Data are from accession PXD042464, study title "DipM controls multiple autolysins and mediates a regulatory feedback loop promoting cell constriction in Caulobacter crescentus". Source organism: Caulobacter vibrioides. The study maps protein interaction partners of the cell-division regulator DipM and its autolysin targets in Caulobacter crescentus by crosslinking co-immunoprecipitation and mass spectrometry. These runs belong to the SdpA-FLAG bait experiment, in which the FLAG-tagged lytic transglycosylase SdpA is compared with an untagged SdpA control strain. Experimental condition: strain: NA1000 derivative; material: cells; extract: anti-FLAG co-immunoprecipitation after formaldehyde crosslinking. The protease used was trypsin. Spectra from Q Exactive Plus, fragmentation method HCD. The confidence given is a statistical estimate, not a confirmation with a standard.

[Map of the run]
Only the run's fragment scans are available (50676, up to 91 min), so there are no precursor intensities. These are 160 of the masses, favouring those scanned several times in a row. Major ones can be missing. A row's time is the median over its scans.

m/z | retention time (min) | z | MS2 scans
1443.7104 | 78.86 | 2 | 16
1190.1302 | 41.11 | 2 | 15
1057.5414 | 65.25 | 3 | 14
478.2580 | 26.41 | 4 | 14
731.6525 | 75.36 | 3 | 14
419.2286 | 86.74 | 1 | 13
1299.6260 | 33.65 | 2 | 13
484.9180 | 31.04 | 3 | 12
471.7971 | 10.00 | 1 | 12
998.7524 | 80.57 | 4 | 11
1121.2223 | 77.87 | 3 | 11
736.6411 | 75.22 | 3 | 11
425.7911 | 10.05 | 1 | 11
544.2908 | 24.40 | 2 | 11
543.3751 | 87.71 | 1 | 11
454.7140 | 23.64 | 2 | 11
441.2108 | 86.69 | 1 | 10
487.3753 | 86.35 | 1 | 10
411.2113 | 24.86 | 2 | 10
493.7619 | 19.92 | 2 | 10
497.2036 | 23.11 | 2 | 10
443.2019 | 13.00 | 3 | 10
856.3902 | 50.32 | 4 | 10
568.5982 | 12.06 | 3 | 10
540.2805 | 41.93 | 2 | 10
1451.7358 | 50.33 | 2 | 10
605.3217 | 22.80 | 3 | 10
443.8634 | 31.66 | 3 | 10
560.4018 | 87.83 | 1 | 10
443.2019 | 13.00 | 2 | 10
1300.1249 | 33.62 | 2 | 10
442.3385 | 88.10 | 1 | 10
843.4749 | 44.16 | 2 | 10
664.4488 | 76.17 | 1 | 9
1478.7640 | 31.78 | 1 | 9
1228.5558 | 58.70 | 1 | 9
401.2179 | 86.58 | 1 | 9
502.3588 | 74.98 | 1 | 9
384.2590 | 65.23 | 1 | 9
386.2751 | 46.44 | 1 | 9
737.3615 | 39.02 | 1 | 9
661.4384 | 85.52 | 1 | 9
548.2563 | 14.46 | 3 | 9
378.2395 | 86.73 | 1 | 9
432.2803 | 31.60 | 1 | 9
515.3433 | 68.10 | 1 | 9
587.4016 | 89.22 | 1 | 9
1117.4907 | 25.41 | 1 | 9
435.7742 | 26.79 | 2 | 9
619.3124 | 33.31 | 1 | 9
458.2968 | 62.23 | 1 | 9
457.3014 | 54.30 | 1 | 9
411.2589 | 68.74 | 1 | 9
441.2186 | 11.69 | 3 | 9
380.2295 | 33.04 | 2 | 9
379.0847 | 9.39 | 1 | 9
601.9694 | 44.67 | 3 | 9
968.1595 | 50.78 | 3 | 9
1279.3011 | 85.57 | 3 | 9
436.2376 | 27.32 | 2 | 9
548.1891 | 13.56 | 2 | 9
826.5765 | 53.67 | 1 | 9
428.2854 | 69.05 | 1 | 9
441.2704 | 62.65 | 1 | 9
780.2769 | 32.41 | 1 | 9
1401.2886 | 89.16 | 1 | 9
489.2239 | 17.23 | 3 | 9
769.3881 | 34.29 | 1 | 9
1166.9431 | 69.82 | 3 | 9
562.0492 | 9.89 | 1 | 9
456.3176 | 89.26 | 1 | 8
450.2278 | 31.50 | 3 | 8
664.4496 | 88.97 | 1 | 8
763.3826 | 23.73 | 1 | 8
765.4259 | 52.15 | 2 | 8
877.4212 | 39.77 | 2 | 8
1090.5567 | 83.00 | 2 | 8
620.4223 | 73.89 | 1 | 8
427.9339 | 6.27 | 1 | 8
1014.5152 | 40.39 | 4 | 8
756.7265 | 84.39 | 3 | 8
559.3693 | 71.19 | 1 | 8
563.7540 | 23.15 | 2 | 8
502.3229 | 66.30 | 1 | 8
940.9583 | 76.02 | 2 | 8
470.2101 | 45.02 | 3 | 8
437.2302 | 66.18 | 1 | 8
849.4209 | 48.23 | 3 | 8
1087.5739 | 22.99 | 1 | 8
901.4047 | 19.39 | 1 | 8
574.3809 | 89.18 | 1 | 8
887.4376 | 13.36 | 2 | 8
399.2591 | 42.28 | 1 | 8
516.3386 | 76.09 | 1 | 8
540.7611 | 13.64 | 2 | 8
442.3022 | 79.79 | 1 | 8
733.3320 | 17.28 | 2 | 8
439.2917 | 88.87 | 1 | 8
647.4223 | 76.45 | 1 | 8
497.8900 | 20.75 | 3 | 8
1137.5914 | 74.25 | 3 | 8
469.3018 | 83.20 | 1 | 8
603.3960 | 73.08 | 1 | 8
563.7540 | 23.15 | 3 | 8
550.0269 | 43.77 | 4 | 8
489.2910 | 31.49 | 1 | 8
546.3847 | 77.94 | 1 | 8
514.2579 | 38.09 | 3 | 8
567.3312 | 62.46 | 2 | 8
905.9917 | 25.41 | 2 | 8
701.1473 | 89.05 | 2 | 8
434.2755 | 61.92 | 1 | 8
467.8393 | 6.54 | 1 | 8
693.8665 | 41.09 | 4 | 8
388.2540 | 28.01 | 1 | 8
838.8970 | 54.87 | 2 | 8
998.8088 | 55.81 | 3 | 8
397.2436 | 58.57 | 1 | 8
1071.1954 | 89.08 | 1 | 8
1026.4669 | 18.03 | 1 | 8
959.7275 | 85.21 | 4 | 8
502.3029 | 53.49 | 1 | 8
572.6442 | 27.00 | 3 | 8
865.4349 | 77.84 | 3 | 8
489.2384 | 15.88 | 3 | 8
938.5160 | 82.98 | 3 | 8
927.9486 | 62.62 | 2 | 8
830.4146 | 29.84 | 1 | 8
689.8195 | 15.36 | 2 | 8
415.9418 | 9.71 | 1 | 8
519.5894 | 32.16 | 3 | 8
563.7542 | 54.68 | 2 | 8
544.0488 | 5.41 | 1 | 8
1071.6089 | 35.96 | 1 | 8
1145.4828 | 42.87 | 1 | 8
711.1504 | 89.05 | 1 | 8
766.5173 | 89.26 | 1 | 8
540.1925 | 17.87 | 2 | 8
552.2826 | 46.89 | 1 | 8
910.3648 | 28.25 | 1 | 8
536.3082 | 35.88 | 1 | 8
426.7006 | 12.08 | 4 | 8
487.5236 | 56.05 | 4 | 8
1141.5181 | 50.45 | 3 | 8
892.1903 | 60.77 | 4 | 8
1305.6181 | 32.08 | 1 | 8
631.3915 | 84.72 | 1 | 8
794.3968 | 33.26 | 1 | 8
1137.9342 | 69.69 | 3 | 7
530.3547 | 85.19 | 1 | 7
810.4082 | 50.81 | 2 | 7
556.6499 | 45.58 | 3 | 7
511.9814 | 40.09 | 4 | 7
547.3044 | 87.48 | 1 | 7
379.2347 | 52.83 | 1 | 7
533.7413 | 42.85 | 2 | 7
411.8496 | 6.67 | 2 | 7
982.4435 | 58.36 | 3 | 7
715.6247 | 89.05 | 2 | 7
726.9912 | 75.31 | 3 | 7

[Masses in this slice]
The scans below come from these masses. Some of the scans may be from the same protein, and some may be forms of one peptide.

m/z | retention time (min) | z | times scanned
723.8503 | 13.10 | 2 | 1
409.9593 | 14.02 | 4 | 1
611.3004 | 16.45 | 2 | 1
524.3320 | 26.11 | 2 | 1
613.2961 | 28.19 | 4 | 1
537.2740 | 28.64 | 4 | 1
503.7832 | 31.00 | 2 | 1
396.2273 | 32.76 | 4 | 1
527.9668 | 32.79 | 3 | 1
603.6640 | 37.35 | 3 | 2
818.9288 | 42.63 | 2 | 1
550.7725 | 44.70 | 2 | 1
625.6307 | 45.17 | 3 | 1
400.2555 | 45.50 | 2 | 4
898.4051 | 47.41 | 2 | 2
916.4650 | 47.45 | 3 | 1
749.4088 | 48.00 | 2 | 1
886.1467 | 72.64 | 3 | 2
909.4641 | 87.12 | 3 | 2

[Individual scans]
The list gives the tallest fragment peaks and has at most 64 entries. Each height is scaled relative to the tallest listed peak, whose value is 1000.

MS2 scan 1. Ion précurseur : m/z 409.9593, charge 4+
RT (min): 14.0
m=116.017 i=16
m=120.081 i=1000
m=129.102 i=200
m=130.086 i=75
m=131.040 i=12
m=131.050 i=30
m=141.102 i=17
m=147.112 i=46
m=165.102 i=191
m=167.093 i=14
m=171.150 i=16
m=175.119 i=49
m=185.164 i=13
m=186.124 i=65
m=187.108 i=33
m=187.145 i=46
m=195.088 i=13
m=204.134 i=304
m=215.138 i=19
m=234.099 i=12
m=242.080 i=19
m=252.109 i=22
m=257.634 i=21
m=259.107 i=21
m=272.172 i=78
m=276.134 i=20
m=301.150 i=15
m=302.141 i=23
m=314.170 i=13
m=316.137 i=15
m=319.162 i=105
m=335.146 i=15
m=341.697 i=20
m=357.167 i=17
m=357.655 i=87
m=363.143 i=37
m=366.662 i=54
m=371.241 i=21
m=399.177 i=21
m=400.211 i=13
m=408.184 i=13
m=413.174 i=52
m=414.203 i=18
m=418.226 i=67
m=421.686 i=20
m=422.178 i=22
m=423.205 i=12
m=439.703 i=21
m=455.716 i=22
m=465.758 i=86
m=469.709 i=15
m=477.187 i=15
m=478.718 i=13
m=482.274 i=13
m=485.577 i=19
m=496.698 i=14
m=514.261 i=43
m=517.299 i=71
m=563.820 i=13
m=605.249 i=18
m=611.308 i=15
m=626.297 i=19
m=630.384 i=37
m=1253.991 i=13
Best candidate: FQGGHNAGHTLVVDGK
Confidence: 90%
Labelled peaks:
m=116.017 i=16 none
m=120.081 i=1000 imm. F
m=129.102 i=200 y1-H2O
m=130.086 i=75 y1-NH3
m=131.040 i=12 none
m=131.050 i=30 none
m=141.102 i=17 none
m=147.112 i=46 y1
m=165.102 i=191 none
m=167.093 i=14 int. GH-CO
m=171.150 i=16 none
m=175.119 i=49 none
m=185.164 i=13 none
m=186.124 i=65 y2-H2O
m=187.108 i=33 y2-NH3
m=187.145 i=46 int. TL-CO
m=195.088 i=13 int. GH
m=204.134 i=304 y2
m=215.138 i=19 int. TL
m=234.099 i=12 none
m=242.080 i=19 none
m=252.109 i=22 int. HN
m=257.634 i=21 none
m=259.107 i=21 b2-NH3
m=272.172 i=78 none
m=276.134 i=20 b2
m=301.150 i=15 y3-H2O
m=302.141 i=23 none
m=314.170 i=13 int. VVD
m=316.137 i=15 none
m=319.162 i=105 y3
m=335.146 i=15 none
m=341.697 i=20 none
m=357.167 i=17 none
m=357.655 i=87 none
m=363.143 i=37 none
m=366.662 i=54 none
m=371.241 i=21 none
m=399.177 i=21 none
m=400.211 i=13 none
m=408.184 i=13 none
m=413.174 i=52 none
m=414.203 i=18 none
m=418.226 i=67 y4
m=421.686 i=20 none
m=422.178 i=22 none
m=423.205 i=12 none
m=439.703 i=21 none
m=455.716 i=22 none
m=465.758 i=86 none
m=469.709 i=15 none
m=477.187 i=15 none
m=478.718 i=13 none
m=482.274 i=13 none
m=485.577 i=19 none
m=496.698 i=14 none
m=514.261 i=43 none
m=517.299 i=71 y5
m=563.820 i=13 none
m=605.249 i=18 none
m=611.308 i=15 none
m=626.297 i=19 none
m=630.384 i=37 y6
m=1253.991 i=13 none

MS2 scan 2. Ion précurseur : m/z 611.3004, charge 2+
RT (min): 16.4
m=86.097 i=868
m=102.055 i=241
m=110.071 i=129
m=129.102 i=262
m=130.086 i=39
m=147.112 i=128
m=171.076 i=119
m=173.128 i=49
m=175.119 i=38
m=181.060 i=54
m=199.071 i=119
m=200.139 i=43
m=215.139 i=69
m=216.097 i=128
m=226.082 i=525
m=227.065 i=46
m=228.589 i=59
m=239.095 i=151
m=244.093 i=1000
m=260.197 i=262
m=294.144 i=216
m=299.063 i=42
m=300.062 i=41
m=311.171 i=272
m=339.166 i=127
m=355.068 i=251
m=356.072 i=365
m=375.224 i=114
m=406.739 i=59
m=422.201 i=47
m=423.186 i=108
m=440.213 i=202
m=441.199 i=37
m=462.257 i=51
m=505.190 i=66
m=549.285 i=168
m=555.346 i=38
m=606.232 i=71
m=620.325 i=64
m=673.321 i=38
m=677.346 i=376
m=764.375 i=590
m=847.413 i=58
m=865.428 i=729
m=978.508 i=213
Best candidate: ENITSGASSDIK
Confidence: 99%
Labelled peaks:
m=86.097 i=868 imm. L/I
m=102.055 i=241 a1
m=110.071 i=129 none
m=129.102 i=262 y1-H2O
m=130.086 i=39 y1-NH3
m=147.112 i=128 y1
m=171.076 i=119 none
m=173.128 i=49 none
m=175.119 i=38 none
m=181.060 i=54 none
m=199.071 i=119 none
m=200.139 i=43 none
m=215.139 i=69 int. IT
m=216.097 i=128 a2
m=226.082 i=525 b2-H2O
m=227.065 i=46 b2-NH3
m=228.589 i=59 none
m=239.095 i=151 none
m=244.093 i=1000 b2
m=260.197 i=262 y2
m=294.144 i=216 none
m=299.063 i=42 none
m=300.062 i=41 none
m=311.171 i=272 none
m=339.166 i=127 b3-H2O
m=355.068 i=251 none
m=356.072 i=365 none
m=375.224 i=114 y3
m=406.739 i=59 none
m=422.201 i=47 none
m=423.186 i=108 none
m=440.213 i=202 b4-H2O
m=441.199 i=37 b4-NH3
m=462.257 i=51 y4
m=505.190 i=66 none
m=549.285 i=168 y5
m=555.346 i=38 none
m=606.232 i=71 none
m=620.325 i=64 y6
m=673.321 i=38 b7
m=677.346 i=376 y7
m=764.375 i=590 y8
m=847.413 i=58 y9-H2O
m=865.428 i=729 y9
m=978.508 i=213 y10

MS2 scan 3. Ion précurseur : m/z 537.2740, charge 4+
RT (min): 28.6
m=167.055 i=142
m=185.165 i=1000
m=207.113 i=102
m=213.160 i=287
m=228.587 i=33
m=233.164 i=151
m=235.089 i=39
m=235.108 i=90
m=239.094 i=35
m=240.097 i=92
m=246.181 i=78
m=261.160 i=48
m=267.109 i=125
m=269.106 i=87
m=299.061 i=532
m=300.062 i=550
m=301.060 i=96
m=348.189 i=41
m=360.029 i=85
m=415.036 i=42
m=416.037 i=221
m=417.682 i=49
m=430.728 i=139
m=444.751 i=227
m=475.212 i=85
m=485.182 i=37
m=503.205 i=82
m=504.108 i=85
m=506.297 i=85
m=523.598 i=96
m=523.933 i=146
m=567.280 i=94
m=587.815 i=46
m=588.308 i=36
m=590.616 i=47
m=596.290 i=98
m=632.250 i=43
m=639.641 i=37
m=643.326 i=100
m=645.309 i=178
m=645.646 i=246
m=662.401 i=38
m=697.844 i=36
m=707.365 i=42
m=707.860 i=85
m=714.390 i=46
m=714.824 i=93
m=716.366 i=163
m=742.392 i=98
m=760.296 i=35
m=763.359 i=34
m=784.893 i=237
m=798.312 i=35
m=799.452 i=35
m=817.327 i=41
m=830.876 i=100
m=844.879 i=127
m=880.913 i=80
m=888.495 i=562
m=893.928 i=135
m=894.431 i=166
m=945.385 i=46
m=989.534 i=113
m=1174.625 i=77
Best candidate: VLFSMHEQGQTPERPYVK
Confidence: 99%
Labelled peaks:
m=167.055 i=142 none
m=185.165 i=1000 a2
m=207.113 i=102 int. FS-CO
m=213.160 i=287 b2
m=228.587 i=33 none
m=233.164 i=151 int. LF-CO
m=235.089 i=39 none
m=235.108 i=90 int. FS
m=239.094 i=35 none
m=240.097 i=92 none
m=246.181 i=78 y2
m=261.160 i=48 int. LF
m=267.109 i=125 int. HE
m=269.106 i=87 int. MH
m=299.061 i=532 none
m=300.062 i=550 none
m=301.060 i=96 none
m=348.189 i=41 int. LFS
m=360.029 i=85 none
m=415.036 i=42 none
m=416.037 i=221 none
m=417.682 i=49 none
m=430.728 i=139 none
m=444.751 i=227 y7++
m=475.212 i=85 none
m=485.182 i=37 int. SMHE
m=503.205 i=82 int. FSMH
m=504.108 i=85 none
m=506.297 i=85 y4
m=523.598 i=96 y13+++
m=523.933 i=146 y13+++ isotope
m=567.280 i=94 y14+++
m=587.815 i=46 y10++
m=588.308 i=36 none
m=590.616 i=47 none
m=596.290 i=98 y15+++
m=632.250 i=43 none
m=639.641 i=37 none
m=643.326 i=100 y11-NH3++
m=645.309 i=178 y16+++
m=645.646 i=246 y16+++ isotope
m=662.401 i=38 y5
m=697.844 i=36 none
m=707.365 i=42 y12-H2O++
m=707.860 i=85 none
m=714.390 i=46 none
m=714.824 i=93 none
m=716.366 i=163 y12++
m=742.392 i=98 int. PERPYV
m=760.296 i=35 none
m=763.359 i=34 none
m=784.893 i=237 y13++
m=798.312 i=35 none
m=799.452 i=35 none
m=817.327 i=41 none
m=830.876 i=100 none
m=844.879 i=127 none
m=880.913 i=80 none
m=888.495 i=562 y7
m=893.928 i=135 y15++
m=894.431 i=166 y15++ isotope
m=945.385 i=46 none
m=989.534 i=113 y8
m=1174.625 i=77 y10

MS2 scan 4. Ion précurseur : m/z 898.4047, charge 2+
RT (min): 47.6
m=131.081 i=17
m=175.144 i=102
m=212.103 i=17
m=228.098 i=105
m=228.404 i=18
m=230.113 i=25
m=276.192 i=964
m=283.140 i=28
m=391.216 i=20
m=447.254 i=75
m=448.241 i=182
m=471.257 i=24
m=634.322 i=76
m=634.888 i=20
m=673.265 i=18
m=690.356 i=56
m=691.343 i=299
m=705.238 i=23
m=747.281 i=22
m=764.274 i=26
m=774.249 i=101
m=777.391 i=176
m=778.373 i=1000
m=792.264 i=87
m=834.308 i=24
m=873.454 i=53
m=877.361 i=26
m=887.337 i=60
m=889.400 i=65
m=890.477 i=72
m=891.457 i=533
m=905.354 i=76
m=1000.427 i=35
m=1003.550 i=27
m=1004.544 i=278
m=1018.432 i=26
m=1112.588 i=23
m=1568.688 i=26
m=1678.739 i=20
Best candidate: RC[Carbamidomethyl]EDC[Carbamidomethyl]RDLATC[Carbamidomethyl]ALR
Confidence: 60%
Alternatives: something unlisted - 40%
Labelled peaks:
m=131.081 i=17 none
m=175.144 i=102 none
m=212.103 i=17 none
m=228.098 i=105 none
m=228.404 i=18 none
m=230.113 i=25 none
m=276.192 i=964 none
m=283.140 i=28 none
m=391.216 i=20 none
m=447.254 i=75 none
m=448.241 i=182 none
m=471.257 i=24 none
m=634.322 i=76 none
m=634.888 i=20 none
m=673.265 i=18 none
m=690.356 i=56 none
m=691.343 i=299 y6
m=705.238 i=23 none
m=747.281 i=22 none
m=764.274 i=26 none
m=774.249 i=101 none
m=777.391 i=176 none
m=778.373 i=1000 none
m=792.264 i=87 none
m=834.308 i=24 none
m=873.454 i=53 none
m=877.361 i=26 none
m=887.337 i=60 none
m=889.400 i=65 precursor-H2O++
m=890.477 i=72 none
m=891.457 i=533 none
m=905.354 i=76 none
m=1000.427 i=35 none
m=1003.550 i=27 none
m=1004.544 i=278 none
m=1018.432 i=26 none
m=1112.588 i=23 none
m=1568.688 i=26 none
m=1678.739 i=20 none

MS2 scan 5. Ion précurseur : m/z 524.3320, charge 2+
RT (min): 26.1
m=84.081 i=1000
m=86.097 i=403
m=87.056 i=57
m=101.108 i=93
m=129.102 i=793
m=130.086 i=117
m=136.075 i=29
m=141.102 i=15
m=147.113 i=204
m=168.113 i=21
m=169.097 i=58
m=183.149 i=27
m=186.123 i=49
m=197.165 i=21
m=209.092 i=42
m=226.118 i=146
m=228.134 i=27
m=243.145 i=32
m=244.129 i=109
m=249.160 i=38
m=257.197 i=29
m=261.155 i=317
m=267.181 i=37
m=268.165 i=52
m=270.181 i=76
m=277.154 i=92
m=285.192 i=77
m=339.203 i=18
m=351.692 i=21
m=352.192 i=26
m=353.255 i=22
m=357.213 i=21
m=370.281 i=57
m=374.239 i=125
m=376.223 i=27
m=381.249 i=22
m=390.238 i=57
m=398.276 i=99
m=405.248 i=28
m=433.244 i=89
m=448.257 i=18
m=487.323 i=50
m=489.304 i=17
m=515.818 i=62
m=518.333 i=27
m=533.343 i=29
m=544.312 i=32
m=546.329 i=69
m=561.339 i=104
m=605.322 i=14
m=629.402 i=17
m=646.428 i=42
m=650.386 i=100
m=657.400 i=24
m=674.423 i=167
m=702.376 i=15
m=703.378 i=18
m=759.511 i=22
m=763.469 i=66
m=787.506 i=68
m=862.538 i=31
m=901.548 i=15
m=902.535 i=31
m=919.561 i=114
Best candidate: KGVIYIINK
Confidence: 99%
Labelled peaks:
m=84.081 i=1000 imm. K-NH3
m=86.097 i=403 imm. L/I
m=87.056 i=57 imm. N
m=101.108 i=93 a1
m=129.102 i=793 y1-H2O
m=130.086 i=117 y1-NH3
m=136.075 i=29 imm. Y
m=141.102 i=15 none
m=147.113 i=204 y1
m=168.113 i=21 b2-H2O
m=169.097 i=58 b2-NH3
m=183.149 i=27 none
m=186.123 i=49 b2
m=197.165 i=21 none
m=209.092 i=42 none
m=226.118 i=146 none
m=228.134 i=27 int. IN
m=243.145 i=32 y2-H2O
m=244.129 i=109 y2-NH3
m=249.160 i=38 int. IY-CO
m=257.197 i=29 a3
m=261.155 i=317 y2
m=267.181 i=37 b3-H2O
m=268.165 i=52 b3-NH3
m=270.181 i=76 int. GVI
m=277.154 i=92 int. IY
m=285.192 i=77 b3
m=339.203 i=18 none
m=351.692 i=21 none
m=352.192 i=26 none
m=353.255 i=22 none
m=357.213 i=21 y3-NH3
m=370.281 i=57 a4
m=374.239 i=125 y3
m=376.223 i=27 int. VIY
m=381.249 i=22 b4-NH3
m=390.238 i=57 int. IYI
m=398.276 i=99 b4
m=405.248 i=28 none
m=433.244 i=89 int. GVIY
m=448.257 i=18 none
m=487.323 i=50 y4
m=489.304 i=17 int. VIYI
m=515.818 i=62 precursor-NH3++
m=518.333 i=27 none
m=533.343 i=29 a5
m=544.312 i=32 b5-NH3
m=546.329 i=69 none
m=561.339 i=104 b5
m=605.322 i=14 none
m=629.402 i=17 none
m=646.428 i=42 a6
m=650.386 i=100 y5
m=657.400 i=24 b6-NH3
m=674.423 i=167 b6
m=702.376 i=15 none
m=703.378 i=18 none
m=759.511 i=22 a7
m=763.469 i=66 y6
m=787.506 i=68 b7
m=862.538 i=31 y7
m=901.548 i=15 b8
m=902.535 i=31 y8-NH3
m=919.561 i=114 y8

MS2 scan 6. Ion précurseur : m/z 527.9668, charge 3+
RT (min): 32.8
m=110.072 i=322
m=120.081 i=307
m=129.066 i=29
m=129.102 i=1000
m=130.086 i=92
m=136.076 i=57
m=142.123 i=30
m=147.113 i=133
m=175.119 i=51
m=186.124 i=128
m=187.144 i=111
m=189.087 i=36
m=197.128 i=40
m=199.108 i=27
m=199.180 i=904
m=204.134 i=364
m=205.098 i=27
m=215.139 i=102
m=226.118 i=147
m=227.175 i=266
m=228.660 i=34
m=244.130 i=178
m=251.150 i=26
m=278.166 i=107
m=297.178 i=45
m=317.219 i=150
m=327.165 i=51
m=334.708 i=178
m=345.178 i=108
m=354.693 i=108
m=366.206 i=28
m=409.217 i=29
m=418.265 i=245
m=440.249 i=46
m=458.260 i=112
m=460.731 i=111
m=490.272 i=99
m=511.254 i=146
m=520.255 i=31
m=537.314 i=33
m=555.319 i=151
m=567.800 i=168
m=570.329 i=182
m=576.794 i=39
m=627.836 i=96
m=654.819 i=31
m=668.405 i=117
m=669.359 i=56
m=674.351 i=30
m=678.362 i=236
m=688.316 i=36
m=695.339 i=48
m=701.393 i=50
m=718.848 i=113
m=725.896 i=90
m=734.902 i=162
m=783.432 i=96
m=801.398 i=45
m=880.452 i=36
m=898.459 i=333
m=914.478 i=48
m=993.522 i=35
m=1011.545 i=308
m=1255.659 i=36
Best candidate: ILTDKIDDLHTLGK
Confidence: 99%
Labelled peaks:
m=110.072 i=322 imm. H
m=120.081 i=307 none
m=129.066 i=29 none
m=129.102 i=1000 y1-H2O
m=130.086 i=92 y1-NH3
m=136.076 i=57 none
m=142.123 i=30 none
m=147.113 i=133 y1
m=175.119 i=51 none
m=186.124 i=128 y2-H2O
m=187.144 i=111 int. LT-CO
m=189.087 i=36 none
m=197.128 i=40 int. LT-H2O
m=199.108 i=27 none
m=199.180 i=904 a2
m=204.134 i=364 y2
m=205.098 i=27 none
m=215.139 i=102 int. LT
m=226.118 i=147 none
m=227.175 i=266 b2
m=228.660 i=34 none
m=244.130 i=178 int. DK
m=251.150 i=26 int. LH
m=278.166 i=107 y5++
m=297.178 i=45 none
m=317.219 i=150 y3
m=327.165 i=51 int. TDK-H2O
m=334.708 i=178 y6++
m=345.178 i=108 int. TDK
m=354.693 i=108 none
m=366.206 i=28 none
m=409.217 i=29 int. HTLG
m=418.265 i=245 y4
m=440.249 i=46 none
m=458.260 i=112 int. LTDK
m=460.731 i=111 none
m=490.272 i=99 y13+++
m=511.254 i=146 none
m=520.255 i=31 none
m=537.314 i=33 y5-H2O
m=555.319 i=151 y5
m=567.800 i=168 none
m=570.329 i=182 y10++
m=576.794 i=39 none
m=627.836 i=96 y11++
m=654.819 i=31 none
m=668.405 i=117 y6
m=669.359 i=56 y12-H2O++
m=674.351 i=30 none
m=678.362 i=236 y12++
m=688.316 i=36 none
m=695.339 i=48 none
m=701.393 i=50 none
m=718.848 i=113 none
m=725.896 i=90 y13-H2O++
m=734.902 i=162 y13++
m=783.432 i=96 y7
m=801.398 i=45 none
m=880.452 i=36 y8-H2O
m=898.459 i=333 y8
m=914.478 i=48 b8
m=993.522 i=35 none
m=1011.545 i=308 y9
m=1255.659 i=36 none

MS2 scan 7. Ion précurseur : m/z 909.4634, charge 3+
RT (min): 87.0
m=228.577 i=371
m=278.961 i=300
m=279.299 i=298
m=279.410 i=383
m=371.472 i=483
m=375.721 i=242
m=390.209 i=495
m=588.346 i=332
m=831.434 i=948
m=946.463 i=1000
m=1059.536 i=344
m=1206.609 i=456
Best candidate: NNPGGLLDQAVGVADVFLDGGEVVSQR
Confidence: 60%
Alternatives: something unlisted - 40%
Labelled peaks:
m=228.577 i=371 none
m=278.961 i=300 none
m=279.299 i=298 none
m=279.410 i=383 none
m=371.472 i=483 none
m=375.721 i=242 none
m=390.209 i=495 y3
m=588.346 i=332 y5
m=831.434 i=948 y8
m=946.463 i=1000 y9
m=1059.536 i=344 y10
m=1206.609 i=456 y11

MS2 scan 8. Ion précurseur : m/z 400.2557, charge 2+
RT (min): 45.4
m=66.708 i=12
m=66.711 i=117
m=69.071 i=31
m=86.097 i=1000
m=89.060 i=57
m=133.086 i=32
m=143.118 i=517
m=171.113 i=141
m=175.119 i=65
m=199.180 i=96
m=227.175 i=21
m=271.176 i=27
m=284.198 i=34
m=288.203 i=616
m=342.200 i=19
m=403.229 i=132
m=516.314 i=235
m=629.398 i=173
Best candidate: GLILDLR
Confidence: 99%
Labelled peaks:
m=66.708 i=12 none
m=66.711 i=117 none
m=69.071 i=31 none
m=86.097 i=1000 imm. L/I
m=89.060 i=57 none
m=133.086 i=32 none
m=143.118 i=517 a2
m=171.113 i=141 b2
m=175.119 i=65 y1
m=199.180 i=96 int. LI-CO
m=227.175 i=21 int. LI
m=271.176 i=27 y2-NH3
m=284.198 i=34 b3
m=288.203 i=616 y2
m=342.200 i=19 int. ILD
m=403.229 i=132 y3
m=516.314 i=235 y4
m=629.398 i=173 y5

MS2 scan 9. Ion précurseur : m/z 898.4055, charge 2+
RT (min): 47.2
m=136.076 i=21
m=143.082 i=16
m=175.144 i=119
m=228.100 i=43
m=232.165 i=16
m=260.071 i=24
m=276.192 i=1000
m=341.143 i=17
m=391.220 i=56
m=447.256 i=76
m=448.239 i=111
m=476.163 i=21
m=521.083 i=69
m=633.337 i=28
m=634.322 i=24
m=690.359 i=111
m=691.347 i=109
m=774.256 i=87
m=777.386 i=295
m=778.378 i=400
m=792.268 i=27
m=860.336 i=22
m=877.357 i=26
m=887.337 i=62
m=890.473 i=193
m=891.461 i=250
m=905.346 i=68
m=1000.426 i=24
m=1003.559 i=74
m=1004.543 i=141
Best candidate: RC[Carbamidomethyl]EDC[Carbamidomethyl]RDLATC[Carbamidomethyl]ALR
Confidence: 60%
Alternatives: something unlisted - 40%
Labelled peaks:
m=136.076 i=21 none
m=143.082 i=16 none
m=175.144 i=119 none
m=228.100 i=43 none
m=232.165 i=16 none
m=260.071 i=24 none
m=276.192 i=1000 none
m=341.143 i=17 none
m=391.220 i=56 none
m=447.256 i=76 none
m=448.239 i=111 none
m=476.163 i=21 none
m=521.083 i=69 none
m=633.337 i=28 none
m=634.322 i=24 none
m=690.359 i=111 none
m=691.347 i=109 y6
m=774.256 i=87 none
m=777.386 i=295 none
m=778.378 i=400 none
m=792.268 i=27 none
m=860.336 i=22 none
m=877.357 i=26 b6
m=887.337 i=62 none
m=890.473 i=193 none
m=891.461 i=250 none
m=905.346 i=68 none
m=1000.426 i=24 none
m=1003.559 i=74 none
m=1004.543 i=141 none

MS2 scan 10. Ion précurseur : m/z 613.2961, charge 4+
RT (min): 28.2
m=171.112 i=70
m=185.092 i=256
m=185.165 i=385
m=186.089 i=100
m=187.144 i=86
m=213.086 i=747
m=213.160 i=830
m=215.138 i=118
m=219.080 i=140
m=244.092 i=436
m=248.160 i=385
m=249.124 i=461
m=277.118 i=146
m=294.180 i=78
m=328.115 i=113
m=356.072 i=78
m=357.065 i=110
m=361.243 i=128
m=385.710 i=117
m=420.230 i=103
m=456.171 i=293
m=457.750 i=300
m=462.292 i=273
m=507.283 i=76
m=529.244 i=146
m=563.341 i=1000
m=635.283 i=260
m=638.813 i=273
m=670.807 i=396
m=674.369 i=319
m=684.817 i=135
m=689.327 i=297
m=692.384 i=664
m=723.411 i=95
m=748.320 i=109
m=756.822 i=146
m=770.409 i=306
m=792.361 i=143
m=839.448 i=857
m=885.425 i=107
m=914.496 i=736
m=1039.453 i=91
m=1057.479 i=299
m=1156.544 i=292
Best candidate: AGDPDPDKKAETDDGVFETTLTK
Confidence: 90%
Labelled peaks:
m=171.112 i=70 none
m=185.092 i=256 int. DP-CO
m=185.165 i=385 none
m=186.089 i=100 none
m=187.144 i=86 int. TL-CO
m=213.086 i=747 int. DP
m=213.160 i=830 none
m=215.138 i=118 int. TL
m=219.080 i=140 none
m=244.092 i=436 b3
m=248.160 i=385 y2
m=249.124 i=461 int. FE-CO
m=277.118 i=146 int. FE
m=294.180 i=78 none
m=328.115 i=113 int. DPD
m=356.072 i=78 none
m=357.065 i=110 none
m=361.243 i=128 y3
m=385.710 i=117 none
m=420.230 i=103 y7++
m=456.171 i=293 b5
m=457.750 i=300 none
m=462.292 i=273 y4
m=507.283 i=76 none
m=529.244 i=146 none
m=563.341 i=1000 y5
m=635.283 i=260 none
m=638.813 i=273 none
m=670.807 i=396 b13++
m=674.369 i=319 y6-H2O
m=684.817 i=135 none
m=689.327 i=297 none
m=692.384 i=664 y6
m=723.411 i=95 none
m=748.320 i=109 b15-NH3++
m=756.822 i=146 b15++
m=770.409 i=306 none
m=792.361 i=143 none
m=839.448 i=857 y7
m=885.425 i=107 none
m=914.496 i=736 none
m=1039.453 i=91 none
m=1057.479 i=299 none
m=1156.544 i=292 none

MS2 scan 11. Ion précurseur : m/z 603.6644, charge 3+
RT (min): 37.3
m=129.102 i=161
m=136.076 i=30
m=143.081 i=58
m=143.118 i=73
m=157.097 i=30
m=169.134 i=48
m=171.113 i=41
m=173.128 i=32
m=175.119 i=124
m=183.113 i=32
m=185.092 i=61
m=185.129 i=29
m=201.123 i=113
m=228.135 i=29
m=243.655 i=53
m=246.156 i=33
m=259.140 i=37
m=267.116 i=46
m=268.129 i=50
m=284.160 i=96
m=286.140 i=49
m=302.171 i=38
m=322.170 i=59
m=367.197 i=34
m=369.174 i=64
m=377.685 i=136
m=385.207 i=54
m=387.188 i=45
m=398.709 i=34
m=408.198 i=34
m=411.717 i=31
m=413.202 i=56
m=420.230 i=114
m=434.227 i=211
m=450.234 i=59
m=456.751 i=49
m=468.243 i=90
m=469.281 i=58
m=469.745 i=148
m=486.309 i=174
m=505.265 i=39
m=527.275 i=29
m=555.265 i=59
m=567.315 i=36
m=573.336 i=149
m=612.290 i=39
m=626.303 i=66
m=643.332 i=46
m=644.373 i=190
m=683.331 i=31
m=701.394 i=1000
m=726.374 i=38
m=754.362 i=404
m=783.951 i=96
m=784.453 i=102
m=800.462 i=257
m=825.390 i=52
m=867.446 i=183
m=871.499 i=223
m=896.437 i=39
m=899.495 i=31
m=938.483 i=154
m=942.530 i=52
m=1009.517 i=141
Best candidate: not identified

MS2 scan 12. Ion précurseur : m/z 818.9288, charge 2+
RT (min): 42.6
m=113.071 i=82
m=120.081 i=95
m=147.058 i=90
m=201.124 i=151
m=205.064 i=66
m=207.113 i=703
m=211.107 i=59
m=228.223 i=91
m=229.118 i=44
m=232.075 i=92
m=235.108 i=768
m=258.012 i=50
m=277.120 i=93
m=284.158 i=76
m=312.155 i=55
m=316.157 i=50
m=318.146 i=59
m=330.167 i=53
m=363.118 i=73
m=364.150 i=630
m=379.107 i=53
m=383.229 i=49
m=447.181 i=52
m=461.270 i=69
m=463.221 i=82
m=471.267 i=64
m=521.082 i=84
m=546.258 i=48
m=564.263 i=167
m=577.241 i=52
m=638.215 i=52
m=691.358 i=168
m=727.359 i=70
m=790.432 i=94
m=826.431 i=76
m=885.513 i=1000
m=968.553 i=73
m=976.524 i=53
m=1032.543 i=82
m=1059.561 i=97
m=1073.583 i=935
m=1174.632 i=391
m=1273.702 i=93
Best candidate: SFEVTPSVVTENVTK
Confidence: 99%
Labelled peaks:
m=113.071 i=82 none
m=120.081 i=95 imm. F
m=147.058 i=90 none
m=201.124 i=151 int. VT
m=205.064 i=66 none
m=207.113 i=703 a2
m=211.107 i=59 int. EV-H2O
m=228.223 i=91 none
m=229.118 i=44 int. EV
m=232.075 i=92 none
m=235.108 i=768 b2
m=258.012 i=50 none
m=277.120 i=93 int. FE
m=284.158 i=76 int. PSV
m=312.155 i=55 int. EVT-H2O
m=316.157 i=50 none
m=318.146 i=59 none
m=330.167 i=53 int. EVT
m=363.118 i=73 none
m=364.150 i=630 b3
m=379.107 i=53 none
m=383.229 i=49 int. PSVV
m=447.181 i=52 none
m=461.270 i=69 y4
m=463.221 i=82 b4
m=471.267 i=64 none
m=521.082 i=84 none
m=546.258 i=48 b5-H2O
m=564.263 i=167 b5
m=577.241 i=52 none
m=638.215 i=52 none
m=691.358 i=168 y6
m=727.359 i=70 none
m=790.432 i=94 y7
m=826.431 i=76 none
m=885.513 i=1000 none
m=968.553 i=73 none
m=976.524 i=53 y9
m=1032.543 i=82 none
m=1059.561 i=97 none
m=1073.583 i=935 y10
m=1174.632 i=391 y11
m=1273.702 i=93 y12

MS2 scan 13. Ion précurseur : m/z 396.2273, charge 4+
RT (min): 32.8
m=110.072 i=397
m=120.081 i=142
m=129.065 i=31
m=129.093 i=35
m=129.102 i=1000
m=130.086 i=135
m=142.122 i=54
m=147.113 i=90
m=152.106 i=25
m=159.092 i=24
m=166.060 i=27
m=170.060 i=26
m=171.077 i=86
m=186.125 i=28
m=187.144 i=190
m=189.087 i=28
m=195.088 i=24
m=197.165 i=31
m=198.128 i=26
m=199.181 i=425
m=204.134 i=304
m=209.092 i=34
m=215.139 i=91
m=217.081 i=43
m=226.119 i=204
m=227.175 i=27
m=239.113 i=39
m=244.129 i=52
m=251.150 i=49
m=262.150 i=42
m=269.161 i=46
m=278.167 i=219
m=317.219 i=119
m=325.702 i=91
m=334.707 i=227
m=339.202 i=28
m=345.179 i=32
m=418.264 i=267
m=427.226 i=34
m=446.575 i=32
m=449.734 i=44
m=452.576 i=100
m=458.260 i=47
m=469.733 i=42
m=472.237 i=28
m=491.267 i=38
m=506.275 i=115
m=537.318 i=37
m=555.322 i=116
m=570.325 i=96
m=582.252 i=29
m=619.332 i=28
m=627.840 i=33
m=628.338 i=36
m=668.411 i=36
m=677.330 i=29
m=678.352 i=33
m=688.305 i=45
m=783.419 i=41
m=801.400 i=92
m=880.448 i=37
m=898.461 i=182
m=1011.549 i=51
Same neutral mass as scan 6, at another charge and at about the same time. The peaks in common include that scan's y5++, y6, y6++, y8, y9, y10++, y11++ and y12++.
Best candidate: ILTDKIDDLHTLGK
Confidence: 99%
Labelled peaks:
m=110.072 i=397 imm. H
m=120.081 i=142 none
m=129.065 i=31 none
m=129.093 i=35 none
m=129.102 i=1000 y1-H2O
m=130.086 i=135 y1-NH3
m=142.122 i=54 none
m=147.113 i=90 y1
m=152.106 i=25 none
m=159.092 i=24 none
m=166.060 i=27 none
m=170.060 i=26 none
m=171.077 i=86 none
m=186.125 i=28 y2-H2O
m=187.144 i=190 int. LT-CO
m=189.087 i=28 int. TD-CO
m=195.088 i=24 none
m=197.165 i=31 none
m=198.128 i=26 none
m=199.181 i=425 a2
m=204.134 i=304 y2
m=209.092 i=34 none
m=215.139 i=91 int. LT
m=217.081 i=43 int. TD
m=226.119 i=204 none
m=227.175 i=27 b2
m=239.113 i=39 int. HT
m=244.129 i=52 int. DK
m=251.150 i=49 int. LH
m=262.150 i=42 none
m=269.161 i=46 y5-H2O++
m=278.167 i=219 y5++
m=317.219 i=119 y3
m=325.702 i=91 y6-H2O++
m=334.707 i=227 y6++
m=339.202 i=28 none
m=345.179 i=32 int. TDK
m=418.264 i=267 y4
m=427.226 i=34 none
m=446.575 i=32 none
m=449.734 i=44 y8++
m=452.576 i=100 y12+++
m=458.260 i=47 int. LTDK
m=469.733 i=42 none
m=472.237 i=28 int. DKID
m=491.267 i=38 none
m=506.275 i=115 y9++
m=537.318 i=37 y5-H2O
m=555.322 i=116 y5
m=570.325 i=96 y10++
m=582.252 i=29 none
m=619.332 i=28 y11-NH3++
m=627.840 i=33 y11++
m=628.338 i=36 y11++ isotope
m=668.411 i=36 y6
m=677.330 i=29 none
m=678.352 i=33 y12++
m=688.305 i=45 none
m=783.419 i=41 none
m=801.400 i=92 none
m=880.448 i=37 y8-H2O
m=898.461 i=182 y8
m=1011.549 i=51 y9

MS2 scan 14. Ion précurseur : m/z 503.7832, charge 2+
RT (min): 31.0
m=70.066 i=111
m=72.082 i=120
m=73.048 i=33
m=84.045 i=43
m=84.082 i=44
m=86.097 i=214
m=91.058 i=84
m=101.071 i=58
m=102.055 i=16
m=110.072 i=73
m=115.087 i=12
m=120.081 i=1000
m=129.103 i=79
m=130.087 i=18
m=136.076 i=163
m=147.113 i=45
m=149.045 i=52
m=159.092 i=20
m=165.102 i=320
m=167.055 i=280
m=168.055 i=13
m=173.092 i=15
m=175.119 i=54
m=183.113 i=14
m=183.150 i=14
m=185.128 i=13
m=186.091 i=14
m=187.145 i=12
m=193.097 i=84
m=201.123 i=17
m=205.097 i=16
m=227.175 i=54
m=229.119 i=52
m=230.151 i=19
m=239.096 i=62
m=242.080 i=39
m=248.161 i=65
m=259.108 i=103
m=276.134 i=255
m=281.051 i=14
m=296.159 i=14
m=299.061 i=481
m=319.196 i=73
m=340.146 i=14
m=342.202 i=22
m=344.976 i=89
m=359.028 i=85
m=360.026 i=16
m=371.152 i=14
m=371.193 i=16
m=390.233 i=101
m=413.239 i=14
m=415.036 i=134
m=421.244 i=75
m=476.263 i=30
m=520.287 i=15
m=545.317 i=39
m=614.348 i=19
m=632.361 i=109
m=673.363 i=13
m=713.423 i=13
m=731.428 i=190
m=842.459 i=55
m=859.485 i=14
Best candidate: FQVEIAATK
Confidence: 99%
Labelled peaks:
m=70.066 i=111 none
m=72.082 i=120 imm. V
m=73.048 i=33 none
m=84.045 i=43 imm. E-H2O
m=84.082 i=44 imm. K-NH3
m=86.097 i=214 imm. L/I
m=91.058 i=84 none
m=101.071 i=58 imm. Q
m=102.055 i=16 imm. E
m=110.072 i=73 none
m=115.087 i=12 none
m=120.081 i=1000 imm. F
m=129.103 i=79 y1-H2O
m=130.087 i=18 y1-NH3
m=136.076 i=163 none
m=147.113 i=45 y1
m=149.045 i=52 none
m=159.092 i=20 none
m=165.102 i=320 none
m=167.055 i=280 none
m=168.055 i=13 none
m=173.092 i=15 int. AT
m=175.119 i=54 none
m=183.113 i=14 none
m=183.150 i=14 none
m=185.128 i=13 int. IA
m=186.091 i=14 none
m=187.145 i=12 none
m=193.097 i=84 none
m=201.123 i=17 int. VE-CO
m=205.097 i=16 none
m=227.175 i=54 none
m=229.119 i=52 int. VE
m=230.151 i=19 y2-H2O
m=239.096 i=62 none
m=242.080 i=39 none
m=248.161 i=65 y2
m=259.108 i=103 b2-NH3
m=276.134 i=255 b2
m=281.051 i=14 none
m=296.159 i=14 none
m=299.061 i=481 none
m=319.196 i=73 y3
m=340.146 i=14 none
m=342.202 i=22 int. VEI
m=344.976 i=89 none
m=359.028 i=85 none
m=360.026 i=16 none
m=371.152 i=14 none
m=371.193 i=16 none
m=390.233 i=101 y4
m=413.239 i=14 int. VEIA
m=415.036 i=134 none
m=421.244 i=75 y8-H2O++
m=476.263 i=30 none
m=520.287 i=15 none
m=545.317 i=39 none
m=614.348 i=19 y6-H2O
m=632.361 i=109 y6
m=673.363 i=13 none
m=713.423 i=13 y7-H2O
m=731.428 i=190 y7
m=842.459 i=55 y8-NH3
m=859.485 i=14 y8

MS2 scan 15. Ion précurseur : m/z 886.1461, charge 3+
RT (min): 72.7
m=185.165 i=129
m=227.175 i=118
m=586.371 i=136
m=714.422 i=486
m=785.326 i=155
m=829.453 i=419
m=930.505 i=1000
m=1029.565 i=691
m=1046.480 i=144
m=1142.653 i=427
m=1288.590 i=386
Best candidate: LVGSFPIDESDQILLVTDQGQLIR
Confidence: 90%
Labelled peaks:
m=185.165 i=129 a2
m=227.175 i=118 int. IL
m=586.371 i=136 y5
m=714.422 i=486 b7
m=785.326 i=155 none
m=829.453 i=419 b8
m=930.505 i=1000 y8
m=1029.565 i=691 y9
m=1046.480 i=144 none
m=1142.653 i=427 y10
m=1288.590 i=386 b12

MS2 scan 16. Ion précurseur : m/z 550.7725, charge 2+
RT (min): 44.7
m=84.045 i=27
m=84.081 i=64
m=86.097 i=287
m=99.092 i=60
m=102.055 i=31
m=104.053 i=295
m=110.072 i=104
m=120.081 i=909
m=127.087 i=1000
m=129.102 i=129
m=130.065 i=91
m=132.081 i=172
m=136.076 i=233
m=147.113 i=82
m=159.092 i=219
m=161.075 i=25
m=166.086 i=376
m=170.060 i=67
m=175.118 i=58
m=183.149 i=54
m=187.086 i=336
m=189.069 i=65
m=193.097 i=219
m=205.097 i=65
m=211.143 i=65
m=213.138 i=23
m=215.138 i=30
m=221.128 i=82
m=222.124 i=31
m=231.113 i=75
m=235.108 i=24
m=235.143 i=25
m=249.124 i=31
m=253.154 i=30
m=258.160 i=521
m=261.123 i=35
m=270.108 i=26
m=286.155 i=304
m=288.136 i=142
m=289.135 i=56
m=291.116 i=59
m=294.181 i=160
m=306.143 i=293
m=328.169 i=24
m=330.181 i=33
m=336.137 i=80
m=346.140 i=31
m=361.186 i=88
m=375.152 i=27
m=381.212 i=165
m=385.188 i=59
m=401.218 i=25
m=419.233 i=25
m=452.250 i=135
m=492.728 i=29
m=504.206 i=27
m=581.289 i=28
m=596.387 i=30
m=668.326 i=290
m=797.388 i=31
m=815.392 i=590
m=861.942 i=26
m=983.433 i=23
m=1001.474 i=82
Best candidate: VWFSEASFK
Confidence: 99%
Labelled peaks:
m=84.045 i=27 imm. E-H2O
m=84.081 i=64 imm. K-NH3
m=86.097 i=287 none
m=99.092 i=60 none
m=102.055 i=31 imm. E
m=104.053 i=295 none
m=110.072 i=104 none
m=120.081 i=909 imm. F
m=127.087 i=1000 none
m=129.102 i=129 y1-H2O
m=130.065 i=91 none
m=132.081 i=172 none
m=136.076 i=233 none
m=147.113 i=82 y1
m=159.092 i=219 imm. W
m=161.075 i=25 none
m=166.086 i=376 none
m=170.060 i=67 none
m=175.118 i=58 none
m=183.149 i=54 none
m=187.086 i=336 none
m=189.069 i=65 none
m=193.097 i=219 none
m=205.097 i=65 none
m=211.143 i=65 none
m=213.138 i=23 none
m=215.138 i=30 none
m=221.128 i=82 none
m=222.124 i=31 none
m=231.113 i=75 none
m=235.108 i=24 int. FS
m=235.143 i=25 none
m=249.124 i=31 none
m=253.154 i=30 none
m=258.160 i=521 a2
m=261.123 i=35 none
m=270.108 i=26 none
m=286.155 i=304 b2
m=288.136 i=142 int. ASF-H2O
m=289.135 i=56 none
m=291.116 i=59 none
m=294.181 i=160 y2
m=306.143 i=293 int. ASF
m=328.169 i=24 none
m=330.181 i=33 none
m=336.137 i=80 none
m=346.140 i=31 none
m=361.186 i=88 none
m=375.152 i=27 int. SEAS
m=381.212 i=165 y3
m=385.188 i=59 none
m=401.218 i=25 none
m=419.233 i=25 none
m=452.250 i=135 y4
m=492.728 i=29 y8-NH3++
m=504.206 i=27 none
m=581.289 i=28 y5
m=596.387 i=30 none
m=668.326 i=290 y6
m=797.388 i=31 y7-H2O
m=815.392 i=590 y7
m=861.942 i=26 none
m=983.433 i=23 none
m=1001.474 i=82 y8

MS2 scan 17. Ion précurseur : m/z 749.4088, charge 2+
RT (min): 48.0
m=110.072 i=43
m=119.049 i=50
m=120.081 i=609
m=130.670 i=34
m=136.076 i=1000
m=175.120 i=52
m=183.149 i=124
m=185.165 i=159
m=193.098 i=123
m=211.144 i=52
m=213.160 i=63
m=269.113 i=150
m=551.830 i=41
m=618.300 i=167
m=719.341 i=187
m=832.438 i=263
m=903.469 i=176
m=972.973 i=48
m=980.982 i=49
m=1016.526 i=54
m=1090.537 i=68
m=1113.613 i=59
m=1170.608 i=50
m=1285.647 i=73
Best candidate: LVDGPLALTPC[Carbamidomethyl]VSR
Confidence: 99%
Labelled peaks:
m=110.072 i=43 none
m=119.049 i=50 none
m=120.081 i=609 none
m=130.670 i=34 none
m=136.076 i=1000 none
m=175.120 i=52 y1
m=183.149 i=124 none
m=185.165 i=159 a2
m=193.098 i=123 none
m=211.144 i=52 none
m=213.160 i=63 b2
m=269.113 i=150 none
m=551.830 i=41 none
m=618.300 i=167 y5
m=719.341 i=187 y6
m=832.438 i=263 y7
m=903.469 i=176 y8
m=972.973 i=48 none
m=980.982 i=49 none
m=1016.526 i=54 none
m=1090.537 i=68 none
m=1113.613 i=59 y10
m=1170.608 i=50 y11
m=1285.647 i=73 y12

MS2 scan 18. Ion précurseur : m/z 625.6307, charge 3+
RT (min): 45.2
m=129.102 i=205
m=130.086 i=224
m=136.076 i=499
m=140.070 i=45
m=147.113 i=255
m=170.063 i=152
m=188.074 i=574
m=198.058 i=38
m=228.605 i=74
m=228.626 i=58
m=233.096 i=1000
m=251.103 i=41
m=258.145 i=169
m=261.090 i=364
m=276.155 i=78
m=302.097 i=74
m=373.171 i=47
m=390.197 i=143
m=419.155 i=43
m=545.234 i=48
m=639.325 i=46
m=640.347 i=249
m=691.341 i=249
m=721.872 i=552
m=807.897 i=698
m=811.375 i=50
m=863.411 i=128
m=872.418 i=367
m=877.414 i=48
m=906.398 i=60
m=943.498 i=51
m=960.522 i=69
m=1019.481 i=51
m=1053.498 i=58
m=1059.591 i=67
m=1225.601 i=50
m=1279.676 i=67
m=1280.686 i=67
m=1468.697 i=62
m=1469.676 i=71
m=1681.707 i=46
Best candidate: MEGDYGYVRLPGFNEK
Confidence: 99%
Labelled peaks:
m=129.102 i=205 y1-H2O
m=130.086 i=224 y1-NH3
m=136.076 i=499 imm. Y
m=140.070 i=45 none
m=147.113 i=255 y1
m=170.063 i=152 none
m=188.074 i=574 none
m=198.058 i=38 none
m=228.605 i=74 none
m=228.626 i=58 none
m=233.096 i=1000 a2
m=251.103 i=41 none
m=258.145 i=169 y2-H2O
m=261.090 i=364 b2
m=276.155 i=78 y2
m=302.097 i=74 int. EGD
m=373.171 i=47 y3-NH3
m=390.197 i=143 y3
m=419.155 i=43 none
m=545.234 i=48 int. PGFNE
m=639.325 i=46 none
m=640.347 i=249 y11++
m=691.341 i=249 y6
m=721.872 i=552 y12++
m=807.897 i=698 y14++
m=811.375 i=50 none
m=863.411 i=128 y15-H2O++
m=872.418 i=367 y15++
m=877.414 i=48 none
m=906.398 i=60 none
m=943.498 i=51 y8-NH3
m=960.522 i=69 y8
m=1019.481 i=51 none
m=1053.498 i=58 none
m=1059.591 i=67 y9
m=1225.601 i=50 none
m=1279.676 i=67 y11
m=1280.686 i=67 y11 isotope
m=1468.697 i=62 none
m=1469.676 i=71 none
m=1681.707 i=46 none

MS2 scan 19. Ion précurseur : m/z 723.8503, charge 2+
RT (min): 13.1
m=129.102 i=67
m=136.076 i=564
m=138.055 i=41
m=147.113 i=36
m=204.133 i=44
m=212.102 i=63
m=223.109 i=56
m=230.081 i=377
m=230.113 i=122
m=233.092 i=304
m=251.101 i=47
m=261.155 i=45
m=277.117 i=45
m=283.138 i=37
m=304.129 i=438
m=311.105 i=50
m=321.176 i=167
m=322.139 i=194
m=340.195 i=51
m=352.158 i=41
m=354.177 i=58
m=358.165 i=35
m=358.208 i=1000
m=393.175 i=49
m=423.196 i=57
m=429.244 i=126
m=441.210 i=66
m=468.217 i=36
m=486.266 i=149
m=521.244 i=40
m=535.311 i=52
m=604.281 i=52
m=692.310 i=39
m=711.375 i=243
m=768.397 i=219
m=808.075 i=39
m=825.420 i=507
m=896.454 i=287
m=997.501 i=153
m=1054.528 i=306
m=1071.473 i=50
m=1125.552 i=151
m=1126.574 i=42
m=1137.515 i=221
Best candidate: YSAAGTAGGPGAGAPGGK
Confidence: 99%
Labelled peaks:
m=129.102 i=67 y1-H2O
m=136.076 i=564 imm. Y
m=138.055 i=41 none
m=147.113 i=36 y1
m=204.133 i=44 y2
m=212.102 i=63 int. GGP
m=223.109 i=56 a2
m=230.081 i=377 none
m=230.113 i=122 int. SAA
m=233.092 i=304 b2-H2O
m=251.101 i=47 b2
m=261.155 i=45 y3
m=277.117 i=45 none
m=283.138 i=37 int. AGGP
m=304.129 i=438 b3-H2O
m=311.105 i=50 none
m=321.176 i=167 none
m=322.139 i=194 b3
m=340.195 i=51 y4-H2O
m=352.158 i=41 none
m=354.177 i=58 int. PGAGA
m=358.165 i=35 none
m=358.208 i=1000 y4
m=393.175 i=49 b4
m=423.196 i=57 none
m=429.244 i=126 y5
m=441.210 i=66 none
m=468.217 i=36 none
m=486.266 i=149 y6
m=521.244 i=40 none
m=535.311 i=52 none
m=604.281 i=52 none
m=692.310 i=39 none
m=711.375 i=243 y9
m=768.397 i=219 y10
m=808.075 i=39 none
m=825.420 i=507 y11
m=896.454 i=287 y12
m=997.501 i=153 y13
m=1054.528 i=306 y14
m=1071.473 i=50 b14-H2O
m=1125.552 i=151 y15
m=1126.574 i=42 none
m=1137.515 i=221 none

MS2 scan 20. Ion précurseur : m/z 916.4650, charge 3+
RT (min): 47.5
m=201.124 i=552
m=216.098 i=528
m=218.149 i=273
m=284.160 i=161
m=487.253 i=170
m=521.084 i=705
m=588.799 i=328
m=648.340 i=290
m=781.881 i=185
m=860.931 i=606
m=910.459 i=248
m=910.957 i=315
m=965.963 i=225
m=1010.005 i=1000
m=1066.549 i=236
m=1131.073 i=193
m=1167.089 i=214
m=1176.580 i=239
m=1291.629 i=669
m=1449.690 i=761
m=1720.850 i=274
Best candidate: not identified

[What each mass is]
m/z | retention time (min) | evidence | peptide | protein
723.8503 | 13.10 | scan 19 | YSAAGTAGGPGAGAPGGK | flaEY
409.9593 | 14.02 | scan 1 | FQGGHNAGHTLVVDGK | purA
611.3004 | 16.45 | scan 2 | ENITSGASSDIK | ftsH
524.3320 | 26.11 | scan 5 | KGVIYIINK | rpmJ
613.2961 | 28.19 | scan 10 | AGDPDPDKKAETDDGVFETTLTK | flaEY
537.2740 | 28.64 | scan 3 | VLFSMHEQGQTPERPYVK | gyrA
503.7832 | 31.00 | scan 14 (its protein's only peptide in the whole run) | FQVEIAATK | DUF192 domain-containing protein (A0A0H3C7Z0) (rests on one peptide)
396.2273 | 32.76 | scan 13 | ILTDKIDDLHTLGK | ftsH
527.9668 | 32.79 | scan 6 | ILTDKIDDLHTLGK | ftsH
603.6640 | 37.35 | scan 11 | unlabelled | -
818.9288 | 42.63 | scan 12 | SFEVTPSVVTENVTK | flaEY
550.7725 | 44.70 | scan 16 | VWFSEASFK | Carboxy-terminal processing protease (A0A0H3CF90)
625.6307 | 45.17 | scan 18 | MEGDYGYVRLPGFNEK | Carboxy-terminal processing protease (A0A0H3CF90)
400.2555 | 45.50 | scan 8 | GLILDLR | Carboxy-terminal processing protease (A0A0H3CF90)
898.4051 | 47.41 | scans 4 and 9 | RC[Carbamidomethyl]EDC[Carbamidomethyl]RDLATC[Carbamidomethyl]ALR (uncertain) | Rrf2 family protein (A0A0H3CAI9), if the peptide is right
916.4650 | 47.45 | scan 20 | unlabelled | -
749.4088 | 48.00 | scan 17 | LVDGPLALTPC[Carbamidomethyl]VSR | Rrf2 family protein (A0A0H3CAI9)
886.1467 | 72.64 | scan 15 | LVGSFPIDESDQILLVTDQGQLIR | gyrA
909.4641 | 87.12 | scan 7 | NNPGGLLDQAVGVADVFLDGGEVVSQR (uncertain) | Carboxy-terminal processing protease (A0A0H3CF90), if the peptide is right

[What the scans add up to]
- Scans 2, 6 and 13: 2 peptides of ATP-dependent zinc metalloprotease FtsH (ftsH, B8H444). These scans cover residues 482-493 and 562-575 of its 626 residues.
- Scans 3 and 15: 2 peptides of DNA gyrase subunit A (gyrA, A0A0H3C8L4). These scans cover residues 57-74 and 844-867 of its 919 residues.
- Scans 8, 16 and 18: 3 peptides of Carboxy-terminal processing protease (CCNA_03548, A0A0H3CF90). These scans cover residues 192-207, 228-234 and 376-384 of its 464 residues. Scan 7 may belong here too.
- Scans 10, 12 and 19: 3 peptides of Regulatory protein FlaEY (flaEY, P15345). These scans cover residues 288-328 and 557-571 of its 954 residues.